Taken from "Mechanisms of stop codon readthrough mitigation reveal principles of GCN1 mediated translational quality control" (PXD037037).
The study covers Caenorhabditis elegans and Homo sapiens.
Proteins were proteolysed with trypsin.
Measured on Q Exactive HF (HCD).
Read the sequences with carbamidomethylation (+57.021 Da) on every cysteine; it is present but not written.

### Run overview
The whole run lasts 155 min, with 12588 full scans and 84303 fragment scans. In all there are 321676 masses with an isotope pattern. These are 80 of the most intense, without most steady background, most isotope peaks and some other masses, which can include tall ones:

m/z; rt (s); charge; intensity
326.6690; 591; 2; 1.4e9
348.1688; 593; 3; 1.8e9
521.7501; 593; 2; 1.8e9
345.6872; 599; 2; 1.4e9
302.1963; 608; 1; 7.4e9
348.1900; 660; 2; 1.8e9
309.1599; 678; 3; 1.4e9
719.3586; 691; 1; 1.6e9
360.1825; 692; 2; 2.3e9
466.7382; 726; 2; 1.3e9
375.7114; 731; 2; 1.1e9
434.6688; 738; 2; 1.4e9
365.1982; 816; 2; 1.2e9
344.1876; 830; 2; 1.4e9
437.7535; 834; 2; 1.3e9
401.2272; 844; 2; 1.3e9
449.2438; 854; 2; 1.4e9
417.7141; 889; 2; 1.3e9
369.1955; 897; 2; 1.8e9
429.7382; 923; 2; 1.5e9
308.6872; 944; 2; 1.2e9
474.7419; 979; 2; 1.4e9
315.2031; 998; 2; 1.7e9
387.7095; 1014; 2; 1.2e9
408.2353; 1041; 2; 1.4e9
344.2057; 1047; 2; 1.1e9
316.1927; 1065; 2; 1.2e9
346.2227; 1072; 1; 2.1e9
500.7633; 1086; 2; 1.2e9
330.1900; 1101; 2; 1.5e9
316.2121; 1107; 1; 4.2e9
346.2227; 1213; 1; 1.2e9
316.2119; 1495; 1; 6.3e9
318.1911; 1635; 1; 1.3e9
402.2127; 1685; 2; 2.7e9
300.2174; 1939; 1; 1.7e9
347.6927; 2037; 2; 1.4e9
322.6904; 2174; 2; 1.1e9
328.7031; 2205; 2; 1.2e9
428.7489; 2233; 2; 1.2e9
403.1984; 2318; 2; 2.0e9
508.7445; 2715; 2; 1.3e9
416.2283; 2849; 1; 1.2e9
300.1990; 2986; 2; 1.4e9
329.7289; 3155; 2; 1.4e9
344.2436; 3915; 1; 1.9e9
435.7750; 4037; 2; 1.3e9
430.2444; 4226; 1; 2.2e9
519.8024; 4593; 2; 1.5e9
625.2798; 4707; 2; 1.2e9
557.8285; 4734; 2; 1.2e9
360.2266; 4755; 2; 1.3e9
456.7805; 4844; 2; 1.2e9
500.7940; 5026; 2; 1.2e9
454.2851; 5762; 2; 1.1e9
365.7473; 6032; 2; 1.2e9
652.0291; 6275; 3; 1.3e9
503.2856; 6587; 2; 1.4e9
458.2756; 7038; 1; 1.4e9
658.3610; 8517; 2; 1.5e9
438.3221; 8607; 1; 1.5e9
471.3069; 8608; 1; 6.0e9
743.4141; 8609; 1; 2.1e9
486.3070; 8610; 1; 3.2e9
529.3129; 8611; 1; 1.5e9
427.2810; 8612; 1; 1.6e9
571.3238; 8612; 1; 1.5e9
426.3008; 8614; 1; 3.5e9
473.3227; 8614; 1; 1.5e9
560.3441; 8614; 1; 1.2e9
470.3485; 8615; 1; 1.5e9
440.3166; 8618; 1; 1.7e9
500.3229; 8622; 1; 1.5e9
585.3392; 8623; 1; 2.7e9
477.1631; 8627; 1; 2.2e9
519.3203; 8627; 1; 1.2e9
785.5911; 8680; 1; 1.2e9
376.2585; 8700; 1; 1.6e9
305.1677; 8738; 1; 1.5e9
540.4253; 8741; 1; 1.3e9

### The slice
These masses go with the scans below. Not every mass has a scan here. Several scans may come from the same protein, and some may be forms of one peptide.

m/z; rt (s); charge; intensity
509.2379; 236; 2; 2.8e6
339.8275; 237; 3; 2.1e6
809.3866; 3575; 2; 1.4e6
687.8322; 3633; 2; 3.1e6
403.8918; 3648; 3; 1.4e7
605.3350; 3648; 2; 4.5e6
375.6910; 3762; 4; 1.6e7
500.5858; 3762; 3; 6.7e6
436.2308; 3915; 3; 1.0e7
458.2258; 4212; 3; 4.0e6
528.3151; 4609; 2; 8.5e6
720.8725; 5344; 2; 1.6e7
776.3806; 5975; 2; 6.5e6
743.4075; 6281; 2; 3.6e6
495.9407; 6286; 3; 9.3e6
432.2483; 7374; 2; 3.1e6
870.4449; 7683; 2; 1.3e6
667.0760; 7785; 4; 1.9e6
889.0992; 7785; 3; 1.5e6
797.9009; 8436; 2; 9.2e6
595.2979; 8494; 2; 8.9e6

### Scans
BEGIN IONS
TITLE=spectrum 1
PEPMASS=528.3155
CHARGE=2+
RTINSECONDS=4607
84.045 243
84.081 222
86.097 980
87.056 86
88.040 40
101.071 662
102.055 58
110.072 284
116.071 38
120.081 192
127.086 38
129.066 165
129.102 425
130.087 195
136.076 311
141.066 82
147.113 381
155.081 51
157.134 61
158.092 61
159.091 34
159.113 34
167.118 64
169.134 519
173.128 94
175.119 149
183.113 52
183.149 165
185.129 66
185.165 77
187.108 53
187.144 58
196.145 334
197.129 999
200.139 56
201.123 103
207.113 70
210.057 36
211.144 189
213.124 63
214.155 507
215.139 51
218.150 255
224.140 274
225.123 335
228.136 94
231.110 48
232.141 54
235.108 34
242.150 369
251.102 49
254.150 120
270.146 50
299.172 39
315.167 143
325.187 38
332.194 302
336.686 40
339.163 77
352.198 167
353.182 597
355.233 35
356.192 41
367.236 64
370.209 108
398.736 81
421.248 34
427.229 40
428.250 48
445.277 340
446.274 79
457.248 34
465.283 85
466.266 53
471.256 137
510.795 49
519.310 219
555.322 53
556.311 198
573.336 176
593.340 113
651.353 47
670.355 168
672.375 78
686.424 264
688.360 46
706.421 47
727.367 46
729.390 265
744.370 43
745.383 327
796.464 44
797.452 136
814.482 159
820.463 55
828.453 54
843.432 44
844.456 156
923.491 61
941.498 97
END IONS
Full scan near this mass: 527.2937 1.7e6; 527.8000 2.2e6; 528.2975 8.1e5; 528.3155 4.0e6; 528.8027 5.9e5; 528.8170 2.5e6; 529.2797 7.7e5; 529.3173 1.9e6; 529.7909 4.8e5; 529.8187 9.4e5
Fragment matches: y1 +K 147.113, y2 +A 218.150, y3 +N 332.194, y4 +L 445.277, y5 +Q 573.336, y6 +L 686.424, y7 +Q 814.482, b2 +QL 242.150, b3 +Q 370.209, y1-H2O 129.102, y1-NH3 130.087, y2-H2O 200.139, y2-NH3 201.123, y3-NH3 315.167, y4-NH3 428.250, y5-NH3 556.311, y7-NH3 797.452, b2-H2O 224.140, b2-NH3 225.123, b3-H2O 352.198, b3-NH3 353.182, b4-H2O 465.283, b4-NH3 466.266, b5-H2O 593.340, b6-H2O 706.421, b7-H2O 820.463, a1 101.071, a2 214.155, precursor-H2O++ 519.310, int LN 228.136, int LNA 299.172, int LQL 355.233, int QLN 356.192, int QLNA 427.229, imm. Q-NH3 84.045, imm. K-NH3 84.081, imm. L/I 86.097, imm. N 87.056
Putative peptide: QLQLQLNAK
Confidence: near certain, 99%

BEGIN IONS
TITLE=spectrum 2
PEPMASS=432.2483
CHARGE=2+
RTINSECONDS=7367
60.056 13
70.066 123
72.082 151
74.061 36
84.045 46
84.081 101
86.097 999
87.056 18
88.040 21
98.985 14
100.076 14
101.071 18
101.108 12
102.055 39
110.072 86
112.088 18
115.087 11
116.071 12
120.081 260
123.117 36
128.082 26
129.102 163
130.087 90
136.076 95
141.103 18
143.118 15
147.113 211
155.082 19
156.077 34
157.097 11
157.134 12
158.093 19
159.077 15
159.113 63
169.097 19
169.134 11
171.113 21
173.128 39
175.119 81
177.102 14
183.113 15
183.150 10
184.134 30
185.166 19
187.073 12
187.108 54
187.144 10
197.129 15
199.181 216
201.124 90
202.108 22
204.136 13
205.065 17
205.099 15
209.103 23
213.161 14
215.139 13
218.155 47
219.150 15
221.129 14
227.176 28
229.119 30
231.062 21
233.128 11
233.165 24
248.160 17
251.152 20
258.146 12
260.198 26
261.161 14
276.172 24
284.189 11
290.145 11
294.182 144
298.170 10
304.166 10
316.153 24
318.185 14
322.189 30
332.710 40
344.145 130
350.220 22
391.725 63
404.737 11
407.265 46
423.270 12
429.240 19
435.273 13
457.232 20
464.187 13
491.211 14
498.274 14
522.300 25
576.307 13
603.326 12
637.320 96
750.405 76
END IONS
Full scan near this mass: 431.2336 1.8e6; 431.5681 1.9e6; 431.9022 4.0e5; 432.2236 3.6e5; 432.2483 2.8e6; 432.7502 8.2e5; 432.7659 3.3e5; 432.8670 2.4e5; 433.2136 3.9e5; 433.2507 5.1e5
Fragment matches: y1 +K 147.113, y2 +F 294.182, y3 +L 407.265, y5 +DD 637.320, y6 +L 750.405, b2 +LL 227.176, b4 +DD 457.232, y1-H2O 129.102, y1-NH3 130.087, y2-H2O 276.172, a2 199.181, int LD-CO 201.124, int LD 229.119, int DD 231.062, int LF-CO 233.165, int LF 261.161, int LDD 344.145, int DDLF 491.211, imm. K-NH3 84.081, imm. L/I 86.097, imm. D 88.040, imm. K 101.108, imm. F 120.081
Putative peptide: LLDDLFK
Confidence: toss-up, 50%
Could also be: ILDDLFK (toss-up, 50%)

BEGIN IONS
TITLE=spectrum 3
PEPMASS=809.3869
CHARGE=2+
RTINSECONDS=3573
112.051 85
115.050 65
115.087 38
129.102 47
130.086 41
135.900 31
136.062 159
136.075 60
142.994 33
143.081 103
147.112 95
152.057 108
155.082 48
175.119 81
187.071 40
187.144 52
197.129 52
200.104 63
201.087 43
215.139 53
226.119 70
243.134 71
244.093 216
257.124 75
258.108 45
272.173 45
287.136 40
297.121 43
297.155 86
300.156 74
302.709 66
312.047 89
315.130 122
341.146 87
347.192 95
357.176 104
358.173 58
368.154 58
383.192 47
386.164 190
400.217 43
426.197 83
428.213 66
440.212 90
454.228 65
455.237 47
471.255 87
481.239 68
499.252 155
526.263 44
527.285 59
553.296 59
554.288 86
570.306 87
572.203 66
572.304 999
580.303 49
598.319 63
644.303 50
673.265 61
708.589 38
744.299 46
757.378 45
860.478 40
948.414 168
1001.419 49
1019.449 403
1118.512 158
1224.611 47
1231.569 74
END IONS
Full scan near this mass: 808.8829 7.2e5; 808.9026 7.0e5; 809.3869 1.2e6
Fragment matches: none
Putative peptide: unknown

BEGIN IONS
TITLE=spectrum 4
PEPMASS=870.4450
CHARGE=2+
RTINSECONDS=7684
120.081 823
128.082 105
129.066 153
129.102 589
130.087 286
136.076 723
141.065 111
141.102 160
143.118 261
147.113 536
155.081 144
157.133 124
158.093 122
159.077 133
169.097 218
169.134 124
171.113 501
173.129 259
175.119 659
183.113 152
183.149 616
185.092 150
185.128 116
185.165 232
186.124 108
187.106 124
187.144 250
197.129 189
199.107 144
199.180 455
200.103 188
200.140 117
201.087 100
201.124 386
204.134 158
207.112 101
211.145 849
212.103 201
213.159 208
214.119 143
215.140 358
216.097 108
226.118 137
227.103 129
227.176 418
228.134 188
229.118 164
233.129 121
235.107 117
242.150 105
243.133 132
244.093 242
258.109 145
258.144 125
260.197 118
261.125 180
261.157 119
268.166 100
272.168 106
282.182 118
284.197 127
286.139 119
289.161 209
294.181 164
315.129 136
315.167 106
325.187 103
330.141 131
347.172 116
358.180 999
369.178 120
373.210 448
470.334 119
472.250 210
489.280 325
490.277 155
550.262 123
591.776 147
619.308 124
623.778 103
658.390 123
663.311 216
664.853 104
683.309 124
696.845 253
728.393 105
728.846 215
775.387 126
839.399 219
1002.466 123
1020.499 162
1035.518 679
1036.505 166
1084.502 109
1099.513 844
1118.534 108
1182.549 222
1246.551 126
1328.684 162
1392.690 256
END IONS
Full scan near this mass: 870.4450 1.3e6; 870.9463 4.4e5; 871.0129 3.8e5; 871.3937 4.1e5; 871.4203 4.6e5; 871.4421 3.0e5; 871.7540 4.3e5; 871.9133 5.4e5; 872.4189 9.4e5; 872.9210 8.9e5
Fragment matches: y1 +K 147.113, y3 +PE 373.210, y5 +YM(+15.99) 683.309, y7 +GV 839.399, y8 +Y 1002.466, y9 +P 1099.513, y9++ 550.262, y10 +M(+15.99) 1246.551, y10++ 623.778, y12++ +PL 728.846, b2 +AV 171.113, b3 +I 284.197, y1-H2O 129.102, y1-NH3 130.087, y2-H2O 258.144, y5-CH4SO 619.308, y9-CH4SO 1035.518, y10-CH4SO 1182.549, y10-CH4SO++ 591.776, y12-CH4SO 1392.690, y12-CH4SO++ 696.845, a2 143.118, int PLM(+15.99) 358.180, imm. Y 136.076
Putative peptide: AVIPLM(+15.99)PYGVYM(+15.99)PEK
Confidence: near certain, 99%

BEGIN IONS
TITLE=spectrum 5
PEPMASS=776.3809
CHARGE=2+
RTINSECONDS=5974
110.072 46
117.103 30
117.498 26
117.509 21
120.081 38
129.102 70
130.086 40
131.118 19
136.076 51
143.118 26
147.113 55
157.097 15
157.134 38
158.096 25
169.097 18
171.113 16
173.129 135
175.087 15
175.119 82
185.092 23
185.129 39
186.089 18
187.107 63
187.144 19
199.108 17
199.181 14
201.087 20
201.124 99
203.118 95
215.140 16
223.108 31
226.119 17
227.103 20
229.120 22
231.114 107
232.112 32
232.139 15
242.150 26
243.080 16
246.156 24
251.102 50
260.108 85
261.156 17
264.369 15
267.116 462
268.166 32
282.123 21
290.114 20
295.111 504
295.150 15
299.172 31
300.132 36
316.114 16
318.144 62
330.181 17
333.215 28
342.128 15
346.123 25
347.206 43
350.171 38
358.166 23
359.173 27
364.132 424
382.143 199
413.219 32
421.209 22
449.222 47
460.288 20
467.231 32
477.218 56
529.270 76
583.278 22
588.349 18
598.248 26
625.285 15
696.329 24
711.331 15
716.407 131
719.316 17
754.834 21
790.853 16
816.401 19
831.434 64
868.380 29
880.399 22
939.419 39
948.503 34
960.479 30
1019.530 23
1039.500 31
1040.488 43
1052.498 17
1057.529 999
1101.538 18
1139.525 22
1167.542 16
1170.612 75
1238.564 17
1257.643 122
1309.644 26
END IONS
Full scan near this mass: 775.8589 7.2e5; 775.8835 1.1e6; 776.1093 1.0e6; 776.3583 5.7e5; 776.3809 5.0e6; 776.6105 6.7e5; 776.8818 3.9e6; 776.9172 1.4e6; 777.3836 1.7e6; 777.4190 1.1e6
Fragment matches: y1 +R 175.119, y2 +A 246.156, y3 +T 347.206, y4 +L 460.288, y5 +Q 588.349, y6 +Q 716.407, y7 +D 831.434, y8 +E 960.479, y9 +P 1057.529, y9++ 529.270, y10 +I 1170.612, y11 +S 1257.643, b2 +M(+15.99)F 295.111, b3 +S 382.143, y3-NH3 330.181, b2-CH4SO 231.114, b3-CH4SO 318.144, b3-H2O 364.132, b4-H2O 477.218, a2 267.116, int SI-CO 173.129, int LT-CO 187.144, int PE-CO 199.108, int SI 201.124, int LT 215.140, int PE 227.103, int QL 242.150, int PED 342.128, int PEDQQ 598.248, int PEDQQL 711.331, imm. F 120.081
Putative peptide: M(+15.99)FSIPEDQQLTAR
Confidence: near certain, 99%
Probably co-isolated: SYVAIAGEGSAITSVK [z=2] - y1 147.113, b2 251.102, y3 333.215, b3 350.171, b4 421.209, y10 948.503

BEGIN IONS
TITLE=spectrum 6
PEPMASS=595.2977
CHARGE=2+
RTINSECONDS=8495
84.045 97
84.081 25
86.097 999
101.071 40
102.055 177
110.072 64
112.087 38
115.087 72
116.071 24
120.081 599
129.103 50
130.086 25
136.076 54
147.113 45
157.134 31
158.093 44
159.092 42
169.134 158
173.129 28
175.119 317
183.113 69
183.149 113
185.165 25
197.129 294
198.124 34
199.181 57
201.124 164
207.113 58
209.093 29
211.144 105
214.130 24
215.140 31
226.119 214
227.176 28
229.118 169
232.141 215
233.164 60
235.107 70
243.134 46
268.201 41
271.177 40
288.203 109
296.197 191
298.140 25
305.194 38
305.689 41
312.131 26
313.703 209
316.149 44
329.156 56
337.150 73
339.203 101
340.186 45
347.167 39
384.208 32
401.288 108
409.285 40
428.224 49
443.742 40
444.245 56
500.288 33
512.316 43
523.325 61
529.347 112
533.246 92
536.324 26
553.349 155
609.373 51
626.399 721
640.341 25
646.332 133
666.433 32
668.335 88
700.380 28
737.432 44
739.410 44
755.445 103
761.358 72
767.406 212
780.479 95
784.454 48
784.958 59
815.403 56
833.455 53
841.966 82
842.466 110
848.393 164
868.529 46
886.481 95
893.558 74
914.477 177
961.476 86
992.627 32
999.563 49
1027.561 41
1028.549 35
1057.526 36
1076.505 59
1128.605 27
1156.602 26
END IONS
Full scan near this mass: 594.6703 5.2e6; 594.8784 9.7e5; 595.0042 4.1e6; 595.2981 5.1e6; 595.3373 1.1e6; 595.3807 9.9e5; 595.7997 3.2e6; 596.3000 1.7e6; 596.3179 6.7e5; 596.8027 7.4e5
Fragment matches: y1 +R 175.119, y2 +G 232.141, y3 +D 347.167, y4 +W 533.246, y5 +L 646.332, y6 +D 761.358, y7 +S 848.393, y8 +L 961.476, y9 +D 1076.505, b2 +LD 229.118, y1-NH3 158.093, y2-H2O 214.130, y3-H2O 329.156, a2 201.124, int DLS-H2O 298.140, int DLS 316.149, imm. L/I 86.097, imm. R-NH3 112.087, imm. W 159.092
Putative peptide: LDLSDLWDGR
Confidence: near certain, 99%

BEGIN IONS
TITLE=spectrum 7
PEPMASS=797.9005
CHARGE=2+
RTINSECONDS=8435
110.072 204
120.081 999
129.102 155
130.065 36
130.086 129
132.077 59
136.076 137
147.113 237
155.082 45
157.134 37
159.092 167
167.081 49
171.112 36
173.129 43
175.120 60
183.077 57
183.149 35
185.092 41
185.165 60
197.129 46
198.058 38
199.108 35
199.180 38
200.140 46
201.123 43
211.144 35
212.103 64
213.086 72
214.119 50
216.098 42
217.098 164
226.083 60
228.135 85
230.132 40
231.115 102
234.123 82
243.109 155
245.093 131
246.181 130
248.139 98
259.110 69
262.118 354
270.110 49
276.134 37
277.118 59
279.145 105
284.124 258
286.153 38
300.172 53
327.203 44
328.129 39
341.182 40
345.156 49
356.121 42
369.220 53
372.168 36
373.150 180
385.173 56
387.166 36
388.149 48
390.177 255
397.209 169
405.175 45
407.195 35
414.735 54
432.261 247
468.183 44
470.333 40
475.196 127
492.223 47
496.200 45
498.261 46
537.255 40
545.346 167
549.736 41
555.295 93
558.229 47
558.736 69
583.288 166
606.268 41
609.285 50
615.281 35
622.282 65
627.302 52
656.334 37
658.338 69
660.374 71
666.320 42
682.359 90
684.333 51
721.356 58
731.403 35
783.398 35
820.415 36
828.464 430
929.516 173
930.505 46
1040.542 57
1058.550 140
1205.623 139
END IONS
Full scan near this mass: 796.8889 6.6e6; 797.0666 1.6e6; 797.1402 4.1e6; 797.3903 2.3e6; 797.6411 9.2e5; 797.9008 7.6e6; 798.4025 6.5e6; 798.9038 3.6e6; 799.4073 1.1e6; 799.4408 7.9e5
Fragment matches: y1 +K 147.113, y2 +V 246.181, y3 +W 432.261, y4 +L 545.346, y5 +D 660.374, y6 +A 731.403, y7 +P 828.464, y7++ 414.735, y8 +T 929.516, y9 +E 1058.550, y10 +F 1205.623, b2 +FN 262.118, b3 +Q 390.177, y1-H2O 129.102, y1-NH3 130.086, y9-H2O 1040.542, y11-H2O++ 658.338, b2-NH3 245.093, b3-H2O 372.168, b3-NH3 373.150, a2 234.123, int TP-CO 171.112, int TP 199.108, int NQ 243.109, int QF-CO 248.139, int FE-H2O 259.110, int QF 276.134, int FE 277.118, int PAD 284.124, int WV 286.153, int LW 300.172, int TPAD 385.173, int QFE-H2O 387.166, int PADL 397.209, int QFE 405.175, int PADLW 583.288, int PADLWV 682.359, imm. F 120.081, imm. W 159.092
Putative peptide: FNQFETPADLWVK
Confidence: near certain, 99%

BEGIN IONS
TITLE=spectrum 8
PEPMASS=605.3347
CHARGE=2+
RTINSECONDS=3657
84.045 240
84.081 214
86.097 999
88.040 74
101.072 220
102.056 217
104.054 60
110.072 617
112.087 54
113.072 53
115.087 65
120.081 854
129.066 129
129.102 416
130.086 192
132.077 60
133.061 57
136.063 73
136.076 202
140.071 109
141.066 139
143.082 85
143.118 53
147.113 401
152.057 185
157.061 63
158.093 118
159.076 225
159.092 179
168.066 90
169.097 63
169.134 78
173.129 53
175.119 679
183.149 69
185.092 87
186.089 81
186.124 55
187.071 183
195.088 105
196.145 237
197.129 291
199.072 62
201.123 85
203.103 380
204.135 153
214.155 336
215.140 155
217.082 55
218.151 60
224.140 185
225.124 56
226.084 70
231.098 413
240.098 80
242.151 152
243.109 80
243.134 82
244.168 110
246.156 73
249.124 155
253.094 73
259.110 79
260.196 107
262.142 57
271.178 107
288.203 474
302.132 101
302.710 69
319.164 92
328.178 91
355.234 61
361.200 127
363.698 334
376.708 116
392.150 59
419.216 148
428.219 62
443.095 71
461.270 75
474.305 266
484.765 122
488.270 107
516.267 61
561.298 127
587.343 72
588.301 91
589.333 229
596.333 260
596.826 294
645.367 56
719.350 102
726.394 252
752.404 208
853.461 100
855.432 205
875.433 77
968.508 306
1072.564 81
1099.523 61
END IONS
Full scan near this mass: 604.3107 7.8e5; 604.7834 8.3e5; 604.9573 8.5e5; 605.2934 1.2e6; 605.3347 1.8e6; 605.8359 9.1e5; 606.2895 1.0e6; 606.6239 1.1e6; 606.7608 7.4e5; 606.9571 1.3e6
Fragment matches: y1 +R 175.119, y2 +L 288.203, y4 +SV 474.305, y5 +D 589.333, y6 +H 726.394, y6++ 363.698, y7 +E 855.432, y7++ 428.219, y8 +L 968.508, y8++ 484.765, b2 +QL 242.151, b3 +L 355.234, y1-NH3 158.093, y2-NH3 271.178, y7-H2O++ 419.216, b2-H2O 224.140, b2-NH3 225.124, a1 101.072, a2 214.155, precursor-H2O++ 596.333, precursor-NH3++ 596.826, int DSV 302.132, imm. E-H2O 84.045, imm. L/I 86.097, imm. D 88.040, imm. E 102.056, imm. H 110.072, imm. R-NH3 112.087
Putative peptide: QLLEHDSVLR
Confidence: near certain, 99%

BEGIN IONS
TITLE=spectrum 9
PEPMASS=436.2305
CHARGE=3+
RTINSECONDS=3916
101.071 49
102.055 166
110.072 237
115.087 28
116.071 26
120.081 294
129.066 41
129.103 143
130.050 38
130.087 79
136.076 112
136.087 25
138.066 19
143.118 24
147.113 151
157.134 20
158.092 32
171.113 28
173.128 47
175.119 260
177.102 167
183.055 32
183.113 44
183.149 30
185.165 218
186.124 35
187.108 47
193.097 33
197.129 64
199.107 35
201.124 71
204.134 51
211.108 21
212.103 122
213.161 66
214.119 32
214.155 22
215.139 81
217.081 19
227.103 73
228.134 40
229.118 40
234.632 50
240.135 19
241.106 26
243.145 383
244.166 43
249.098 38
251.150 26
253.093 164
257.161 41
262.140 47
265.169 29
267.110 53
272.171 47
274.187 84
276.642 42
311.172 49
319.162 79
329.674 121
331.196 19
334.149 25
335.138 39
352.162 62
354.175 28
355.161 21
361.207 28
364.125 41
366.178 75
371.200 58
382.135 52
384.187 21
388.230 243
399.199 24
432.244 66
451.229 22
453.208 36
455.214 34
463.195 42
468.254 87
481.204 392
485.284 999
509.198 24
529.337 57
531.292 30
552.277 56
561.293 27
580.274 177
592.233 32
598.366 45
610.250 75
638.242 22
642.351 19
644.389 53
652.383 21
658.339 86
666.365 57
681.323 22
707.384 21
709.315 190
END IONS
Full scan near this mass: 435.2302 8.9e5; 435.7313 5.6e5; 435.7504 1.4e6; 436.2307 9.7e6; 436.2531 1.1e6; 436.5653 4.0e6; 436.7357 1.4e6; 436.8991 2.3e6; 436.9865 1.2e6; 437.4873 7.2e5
Fragment matches: y1 +R 175.119, y2 +V 274.187, y3 +N 388.230, y4 +P 485.284, y4++ 243.145, y5 +L 598.366, b2 +VE 229.118, b3 +H 366.178, b4 +D 481.204, b4++ 241.106, b5 +V 580.274, b6 +E 709.315, b6++ 355.161, y1-NH3 158.092, y2-NH3 257.161, y3-NH3 371.200, y4-NH3 468.254, y4-NH3++ 234.632, b2-H2O 211.108, b4-H2O 463.195, b8-H2O++ 451.229, a2 201.124, a4 453.208, a5 552.277, a6 681.323, int NV-CO 186.124, int PN 212.103, int NV 214.119, int EH-H2O 249.098, int HD 253.093, int EH 267.110, int PNV 311.172, int HDV 352.162, int EHD-H2O 364.125, int EHD 382.135, imm. E 102.055, imm. H 110.072
Putative peptide: VEHDVELPNVR
Confidence: near certain, 99%

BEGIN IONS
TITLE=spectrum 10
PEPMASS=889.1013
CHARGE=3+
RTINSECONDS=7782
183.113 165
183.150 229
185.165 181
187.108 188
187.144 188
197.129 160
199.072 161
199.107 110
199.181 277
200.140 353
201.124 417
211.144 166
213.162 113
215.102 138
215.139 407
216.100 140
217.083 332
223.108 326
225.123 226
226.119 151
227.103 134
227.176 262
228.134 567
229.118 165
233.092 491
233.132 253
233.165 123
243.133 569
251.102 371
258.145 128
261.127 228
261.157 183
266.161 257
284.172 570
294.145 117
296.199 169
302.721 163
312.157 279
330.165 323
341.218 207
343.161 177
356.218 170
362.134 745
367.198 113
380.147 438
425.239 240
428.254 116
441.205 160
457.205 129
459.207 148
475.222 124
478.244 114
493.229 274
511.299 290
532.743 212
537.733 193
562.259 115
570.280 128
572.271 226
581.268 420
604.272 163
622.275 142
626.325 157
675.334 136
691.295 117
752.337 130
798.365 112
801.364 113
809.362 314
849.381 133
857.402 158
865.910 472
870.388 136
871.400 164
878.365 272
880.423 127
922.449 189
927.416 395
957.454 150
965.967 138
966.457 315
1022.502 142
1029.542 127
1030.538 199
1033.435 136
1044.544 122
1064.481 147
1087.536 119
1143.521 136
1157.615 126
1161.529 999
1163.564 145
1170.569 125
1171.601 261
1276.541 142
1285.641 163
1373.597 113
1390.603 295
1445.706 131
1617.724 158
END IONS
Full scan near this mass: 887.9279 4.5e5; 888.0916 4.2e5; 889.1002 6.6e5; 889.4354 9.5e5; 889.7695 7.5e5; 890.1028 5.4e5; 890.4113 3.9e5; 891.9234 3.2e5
Fragment matches: y2 +HK 284.172, y5 +GAV 511.299, y6 +D 626.325, y8 +ED 870.388, y9 +G 927.416, y10 +H 1064.481, y10++ 532.743, y11 +P 1161.529, y11++ 581.268, y12 +D 1276.541, y13 +N 1390.603, y14++ +I 752.337, y15 +N 1617.724, y15++ 809.362, y16++ +L 865.910, y17++ +I 922.449, y18++ +S 965.967, y19++ +L 1022.502, b2 +YS 251.102, b3 +E 380.147, b4 +L 493.229, b5 +E 622.275, y2-H2O 266.161, y11-H2O 1143.521, y11-H2O++ 572.271, y16-NH3++ 857.402, y18-NH3++ 957.454, b2-H2O 233.092, b3-H2O 362.134, b4-H2O 475.222, b9-H2O 1030.538, a2 223.108, int LS-H2O 183.113, int SE-H2O 199.072, int IL-CO 199.181, int LN-CO 200.140, int LS 201.124, int EL-CO 215.139, int SE 217.083, int EL-H2O 225.123, int IL 227.176, int LN 228.134, int EL 243.133, int SEL-H2O 312.157, int SEL 330.165, int ILN 341.218, int IND 343.161, int LEL 356.218, int SILN 428.254, int NIND 457.205, int SELE 459.207
Putative peptide: YSELELSILNINDPHGEDDGAVHK
Confidence: near certain, 99%

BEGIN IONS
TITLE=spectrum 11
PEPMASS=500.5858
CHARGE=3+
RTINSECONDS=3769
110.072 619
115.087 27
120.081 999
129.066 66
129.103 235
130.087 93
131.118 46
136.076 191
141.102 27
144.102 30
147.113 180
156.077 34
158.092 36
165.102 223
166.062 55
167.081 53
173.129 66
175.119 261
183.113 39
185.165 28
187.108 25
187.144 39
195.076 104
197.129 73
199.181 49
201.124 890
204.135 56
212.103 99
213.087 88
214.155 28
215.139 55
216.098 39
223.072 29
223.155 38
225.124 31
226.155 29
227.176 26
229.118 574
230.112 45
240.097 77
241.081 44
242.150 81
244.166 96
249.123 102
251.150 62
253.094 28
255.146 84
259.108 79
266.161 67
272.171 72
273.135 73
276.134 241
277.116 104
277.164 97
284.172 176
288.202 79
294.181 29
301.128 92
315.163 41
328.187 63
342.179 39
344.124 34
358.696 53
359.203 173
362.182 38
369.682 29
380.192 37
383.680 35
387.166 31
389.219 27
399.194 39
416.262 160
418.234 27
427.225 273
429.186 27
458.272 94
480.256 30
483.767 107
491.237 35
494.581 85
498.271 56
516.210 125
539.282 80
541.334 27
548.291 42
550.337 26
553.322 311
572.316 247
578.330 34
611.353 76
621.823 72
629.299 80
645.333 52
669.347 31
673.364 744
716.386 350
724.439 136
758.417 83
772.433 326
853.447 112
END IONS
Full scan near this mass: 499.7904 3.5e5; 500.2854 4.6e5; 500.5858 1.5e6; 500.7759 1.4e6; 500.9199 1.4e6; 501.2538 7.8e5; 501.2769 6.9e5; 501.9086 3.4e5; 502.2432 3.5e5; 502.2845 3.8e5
Fragment matches: y1 +R 175.119, y2 +I 288.202, y3 +Q 416.262, y4 +H 553.322, y4++ 277.164, y5 +Y 716.386, y5++ 358.696, y6 +H 853.447, y6++ 427.225, y7++ +I 483.767, y8++ +E 548.291, y9++ +F 621.823, y1-NH3 158.092, y8-H2O++ 539.282, b2-H2O 240.097, b2-NH3 241.081, b3-H2O 387.166, b4-H2O 516.210, b5-H2O 629.299, b6-H2O++ 383.680, a2 230.112, precursor-H2O+++ 494.581, int EIH-H2O 362.182, int EIH 380.192, int YHQ 429.186, imm. H 110.072, imm. F 120.081, imm. Y 136.076
Putative peptide: QEFEIHYHQIR
Confidence: near certain, 99%
Probably co-isolated: FQIIVDHK [z=2] - y1 147.113, b2 276.134, y2 284.172, b3 389.219, y4 498.271, y5 611.353, y6 724.439

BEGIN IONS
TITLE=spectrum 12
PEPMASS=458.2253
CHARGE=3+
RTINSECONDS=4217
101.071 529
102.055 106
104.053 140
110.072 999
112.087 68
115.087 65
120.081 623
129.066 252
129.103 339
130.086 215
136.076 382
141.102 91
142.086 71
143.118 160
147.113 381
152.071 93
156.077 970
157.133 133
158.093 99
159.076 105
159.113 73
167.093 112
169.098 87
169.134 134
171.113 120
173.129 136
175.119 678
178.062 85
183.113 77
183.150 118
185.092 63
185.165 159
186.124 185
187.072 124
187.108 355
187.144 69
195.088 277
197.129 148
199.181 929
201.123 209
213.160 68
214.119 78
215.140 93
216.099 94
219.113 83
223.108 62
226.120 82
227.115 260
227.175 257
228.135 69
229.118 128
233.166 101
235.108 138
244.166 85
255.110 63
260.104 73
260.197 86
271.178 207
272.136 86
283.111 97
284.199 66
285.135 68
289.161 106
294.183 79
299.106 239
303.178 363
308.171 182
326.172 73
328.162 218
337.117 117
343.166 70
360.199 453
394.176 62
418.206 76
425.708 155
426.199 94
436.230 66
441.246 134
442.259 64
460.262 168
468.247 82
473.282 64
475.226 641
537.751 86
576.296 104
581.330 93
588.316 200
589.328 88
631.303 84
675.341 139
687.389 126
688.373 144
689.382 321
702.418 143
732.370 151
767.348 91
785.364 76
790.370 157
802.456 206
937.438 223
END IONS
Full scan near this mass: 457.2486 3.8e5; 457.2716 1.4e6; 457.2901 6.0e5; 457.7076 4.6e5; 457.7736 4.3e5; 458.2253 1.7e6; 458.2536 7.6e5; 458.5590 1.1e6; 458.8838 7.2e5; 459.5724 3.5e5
Fragment matches: y1 +R 175.119, y2 +N 289.161, y3 +A 360.199, y4 +D 475.226, y5 +L 588.316, y6 +S 675.341, y7 +D 790.370, y8 +F 937.438, y9++ +H 537.751, b2 +GA 129.066, b5 +LGH 436.230, b8 +FDS 785.364, y1-NH3 158.093, y2-NH3 272.136, b8-H2O 767.348, a2 101.071, int LGH 308.171, imm. H 110.072, imm. R-NH3 112.087, imm. F 120.081
Putative peptide: GALGHFDSLDANR
Confidence: near certain, 99%

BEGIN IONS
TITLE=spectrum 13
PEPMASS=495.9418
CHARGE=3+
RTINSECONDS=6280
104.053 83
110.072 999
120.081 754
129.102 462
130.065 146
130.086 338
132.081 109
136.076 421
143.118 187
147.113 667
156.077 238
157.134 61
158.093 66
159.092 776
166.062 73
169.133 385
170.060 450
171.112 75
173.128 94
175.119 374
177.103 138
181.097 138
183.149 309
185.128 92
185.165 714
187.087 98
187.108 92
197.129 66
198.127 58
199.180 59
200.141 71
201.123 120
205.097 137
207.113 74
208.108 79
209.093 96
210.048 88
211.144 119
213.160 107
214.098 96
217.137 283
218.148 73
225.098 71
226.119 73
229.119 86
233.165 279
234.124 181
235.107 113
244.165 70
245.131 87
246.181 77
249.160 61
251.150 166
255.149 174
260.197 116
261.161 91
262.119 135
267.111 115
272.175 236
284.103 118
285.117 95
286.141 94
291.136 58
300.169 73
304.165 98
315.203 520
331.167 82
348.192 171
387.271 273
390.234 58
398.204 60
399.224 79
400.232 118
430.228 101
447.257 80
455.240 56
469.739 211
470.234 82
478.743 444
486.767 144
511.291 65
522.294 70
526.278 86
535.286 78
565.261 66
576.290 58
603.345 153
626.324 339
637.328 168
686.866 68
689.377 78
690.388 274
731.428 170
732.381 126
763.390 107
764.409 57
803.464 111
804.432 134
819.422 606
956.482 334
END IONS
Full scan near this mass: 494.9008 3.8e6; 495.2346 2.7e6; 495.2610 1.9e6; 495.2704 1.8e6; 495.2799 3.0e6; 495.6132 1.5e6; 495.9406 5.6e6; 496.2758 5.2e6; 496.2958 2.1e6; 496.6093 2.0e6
Fragment matches: y1 +R 175.119, y3 +LV 387.271, y5 +TD 603.345, y6 +E 732.381, y7 +S 819.422, y8 +H 956.482, y8++ 478.743, y9++ +L 535.286, y11++ +GF 637.328, y12++ +V 686.866, b2 +IV 213.160, y1-NH3 158.093, y8-H2O++ 469.739, y8-NH3++ 470.234, y9-H2O++ 526.278, a2 185.165, int VGF 304.165, int GFLH 455.240, imm. H 110.072, imm. F 120.081
Putative peptide: IVGFLHSETDLVR
Confidence: near certain, 99%

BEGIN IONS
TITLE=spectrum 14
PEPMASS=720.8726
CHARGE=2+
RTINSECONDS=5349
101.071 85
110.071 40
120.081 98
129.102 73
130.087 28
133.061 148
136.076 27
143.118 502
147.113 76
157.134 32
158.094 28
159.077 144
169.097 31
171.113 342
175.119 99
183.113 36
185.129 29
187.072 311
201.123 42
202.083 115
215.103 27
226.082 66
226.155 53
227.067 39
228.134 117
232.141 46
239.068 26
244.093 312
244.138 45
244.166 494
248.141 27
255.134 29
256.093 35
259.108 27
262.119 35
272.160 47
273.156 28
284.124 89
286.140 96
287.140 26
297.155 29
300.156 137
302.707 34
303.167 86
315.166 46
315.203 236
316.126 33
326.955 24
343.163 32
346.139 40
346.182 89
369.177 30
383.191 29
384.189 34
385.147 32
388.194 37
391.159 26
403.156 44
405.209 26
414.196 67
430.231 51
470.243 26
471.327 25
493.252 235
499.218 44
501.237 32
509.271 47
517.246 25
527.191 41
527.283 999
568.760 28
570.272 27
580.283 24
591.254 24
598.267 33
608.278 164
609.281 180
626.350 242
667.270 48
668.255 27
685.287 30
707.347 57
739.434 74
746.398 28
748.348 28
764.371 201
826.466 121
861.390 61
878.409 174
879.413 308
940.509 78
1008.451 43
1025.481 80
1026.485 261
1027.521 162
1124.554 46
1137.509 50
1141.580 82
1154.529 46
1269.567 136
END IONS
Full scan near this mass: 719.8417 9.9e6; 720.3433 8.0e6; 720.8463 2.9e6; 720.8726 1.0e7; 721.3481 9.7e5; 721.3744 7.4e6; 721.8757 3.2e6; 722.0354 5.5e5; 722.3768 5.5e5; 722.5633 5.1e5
Fragment matches: y1 +K 147.113, y2 +P 244.166, y3 +A 315.203, y4 +D 430.231, y5 +P 527.283, y6 +V 626.350, y7 +I 739.434, y8 +S 826.466, y9 +N 940.509, y11 +NS 1141.580, b2 +DA 187.072, b3 +L 300.156, b4 +N 414.196, y1-H2O 129.102, y1-NH3 130.087, y2-H2O 226.155, y5-H2O 509.271, y11-NH3 1124.554, a2 159.077, a3 272.160, int PDA 284.124, int LNS-H2O 297.155, int LNS 315.166, int NSN 316.126, int VPDA 383.191, int NSNS 403.156
Putative peptide: DALNSNSIVPDAPK
Confidence: near certain, 99%
Probably co-isolated: AVDQFNGVDFNGR [z=2] - b2 171.113, y1 175.119, y2 232.141, b3 286.140, y3 346.182, y4 493.252, y5 608.278, y6 707.347, y7 764.371, y8 878.409, y9 1025.481

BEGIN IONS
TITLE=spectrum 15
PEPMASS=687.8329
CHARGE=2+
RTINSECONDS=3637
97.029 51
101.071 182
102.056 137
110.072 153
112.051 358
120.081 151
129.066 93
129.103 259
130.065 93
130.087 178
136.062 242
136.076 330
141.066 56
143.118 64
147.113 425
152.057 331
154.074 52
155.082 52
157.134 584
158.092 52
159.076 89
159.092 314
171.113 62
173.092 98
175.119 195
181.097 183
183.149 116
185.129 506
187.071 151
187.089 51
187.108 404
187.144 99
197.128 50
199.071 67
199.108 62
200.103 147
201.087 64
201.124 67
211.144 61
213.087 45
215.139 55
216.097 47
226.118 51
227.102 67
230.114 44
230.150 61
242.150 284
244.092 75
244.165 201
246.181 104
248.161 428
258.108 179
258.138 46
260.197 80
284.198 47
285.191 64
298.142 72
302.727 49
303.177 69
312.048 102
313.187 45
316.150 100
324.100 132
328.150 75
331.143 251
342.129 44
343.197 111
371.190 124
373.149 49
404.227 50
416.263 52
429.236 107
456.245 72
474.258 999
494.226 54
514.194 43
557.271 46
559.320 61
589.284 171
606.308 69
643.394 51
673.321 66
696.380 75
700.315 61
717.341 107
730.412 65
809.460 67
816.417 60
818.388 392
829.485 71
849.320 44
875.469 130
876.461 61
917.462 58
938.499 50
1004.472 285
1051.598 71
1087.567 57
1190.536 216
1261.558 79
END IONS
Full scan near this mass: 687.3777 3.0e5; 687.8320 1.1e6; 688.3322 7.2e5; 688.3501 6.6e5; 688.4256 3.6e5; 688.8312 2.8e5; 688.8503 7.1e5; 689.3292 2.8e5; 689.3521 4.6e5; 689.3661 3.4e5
Fragment matches: y1 +K 147.113, y2 +T 248.161, y4 +PE 474.258, y5 +D 589.284, y6 +Q 717.341, y7 +T 818.388, y8 +W 1004.472, y10 +GE 1190.536, y11 +A 1261.558, b2 +LA 185.129, b3 +G 242.150, b4 +E 371.190, b5 +W 557.271, y1-H2O 129.103, y1-NH3 130.087, y2-H2O 230.150, y4-H2O 456.245, y6-NH3 700.315, y8-NH3++ 494.226, a2 157.134, a4 343.197, int AGE 258.108, int PET 328.150, int DPE 342.129, int GEW 373.149, imm. Q 101.071, imm. E 102.056, imm. W 159.092
Putative peptide: LAGEWTQDPETK
Confidence: near certain, 99%

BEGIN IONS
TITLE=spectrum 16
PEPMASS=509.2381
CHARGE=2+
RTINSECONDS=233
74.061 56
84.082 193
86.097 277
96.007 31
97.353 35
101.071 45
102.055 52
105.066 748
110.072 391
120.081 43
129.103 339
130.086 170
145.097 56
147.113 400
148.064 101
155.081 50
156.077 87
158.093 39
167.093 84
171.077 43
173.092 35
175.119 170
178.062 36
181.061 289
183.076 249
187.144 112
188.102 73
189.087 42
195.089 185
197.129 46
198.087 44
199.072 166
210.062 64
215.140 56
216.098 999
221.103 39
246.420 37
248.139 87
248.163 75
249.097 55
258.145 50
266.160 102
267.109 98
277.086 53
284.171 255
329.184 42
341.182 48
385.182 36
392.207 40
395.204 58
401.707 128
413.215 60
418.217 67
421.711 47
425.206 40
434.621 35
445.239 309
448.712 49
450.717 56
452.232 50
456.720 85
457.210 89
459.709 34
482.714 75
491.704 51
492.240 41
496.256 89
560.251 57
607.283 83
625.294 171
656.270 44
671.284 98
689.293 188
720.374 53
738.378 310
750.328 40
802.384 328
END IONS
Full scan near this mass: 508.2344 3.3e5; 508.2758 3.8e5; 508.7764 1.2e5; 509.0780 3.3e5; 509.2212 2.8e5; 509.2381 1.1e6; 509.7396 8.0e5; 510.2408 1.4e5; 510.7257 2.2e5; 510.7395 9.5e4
Fragment matches: y1 +K 147.113, y2 +H 284.171, y3 +E 413.215, y4 +M(+15.99) 560.251, y5 +E 689.293, y6 +I 802.384, b2 +SQ 216.098, b3 +I 329.184, y1-H2O 129.103, y1-NH3 130.086, y2-H2O 266.160, y3-H2O 395.204, y5-CH4SO 625.294, y5-H2O 671.284, y6-CH4SO 738.378, y7-H2O++ 456.720, y7-NH3++ 457.210, b2-H2O 198.087, b2-NH3 199.072, a2 188.102, imm. K-NH3 84.082, imm. L/I 86.097, imm. Q 101.071, imm. E 102.055, imm. H 110.072
Putative peptide: SQIEM(+15.99)EHK
Confidence: near certain, 99%

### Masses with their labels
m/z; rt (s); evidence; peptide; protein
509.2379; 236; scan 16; SQIEM(+15.99)EHK; DUF4476 domain-containing protein (Q8ITY8)
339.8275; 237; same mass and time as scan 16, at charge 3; SQIEM(+15.99)EHK; DUF4476 domain-containing protein (Q8ITY8)
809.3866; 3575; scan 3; not assigned; -
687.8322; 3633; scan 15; LAGEWTQDPETK; cbs-1
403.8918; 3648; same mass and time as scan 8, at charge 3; QLLEHDSVLR; DUF4476 domain-containing protein (Q8ITY8)
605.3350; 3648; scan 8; QLLEHDSVLR; DUF4476 domain-containing protein (Q8ITY8)
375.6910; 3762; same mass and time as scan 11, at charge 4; QEFEIHYHQIR; DUF4476 domain-containing protein (Q8ITY8)
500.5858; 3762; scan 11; QEFEIHYHQIR; DUF4476 domain-containing protein (Q8ITY8)
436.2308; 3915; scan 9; VEHDVELPNVR; dnc-2
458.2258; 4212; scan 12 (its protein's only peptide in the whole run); GALGHFDSLDANR; hst-2 (rests on one peptide)
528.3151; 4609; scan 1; QLQLQLNAK; DUF4476 domain-containing protein (Q8ITY8)
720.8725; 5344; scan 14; DALNSNSIVPDAPK; DUF4476 domain-containing protein (Q8ITY8)
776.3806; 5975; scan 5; M(+15.99)FSIPEDQQLTAR; C28H8.3
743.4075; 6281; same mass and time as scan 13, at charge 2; IVGFLHSETDLVR; DUF4476 domain-containing protein (Q8ITY8)
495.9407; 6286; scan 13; IVGFLHSETDLVR; DUF4476 domain-containing protein (Q8ITY8)
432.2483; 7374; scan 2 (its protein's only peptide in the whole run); LLDDLFK (I or L uncertain); ERCC6L2 (or a close relative) (rests on one peptide)
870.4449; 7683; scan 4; AVIPLM(+15.99)PYGVYM(+15.99)PEK; C28H8.3
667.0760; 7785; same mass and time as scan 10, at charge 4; YSELELSILNINDPHGEDDGAVHK; C28H8.3
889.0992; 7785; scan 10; YSELELSILNINDPHGEDDGAVHK; C28H8.3
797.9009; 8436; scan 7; FNQFETPADLWVK; C28H8.3
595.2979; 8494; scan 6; LDLSDLWDGR; C28H8.3

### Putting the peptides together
- Scans 1, 8, 11, 13, 14 and 16: 6 peptides of DUF4476 domain-containing protein (CELE_R148.3, Q8ITY8). These scans cover residues 136-148, 332-345, 555-563, 611-621, 828-835 and 898-907 of its 1130 residues.
- Scans 4, 5, 6, 7 and 10: 5 peptides of Uncharacterized helicase C28H8.3 (C28H8.3, Q09475). These scans cover residues 311-323, 399-408, 978-1001, 1007-1021 and 1024-1036 of its 1714 residues.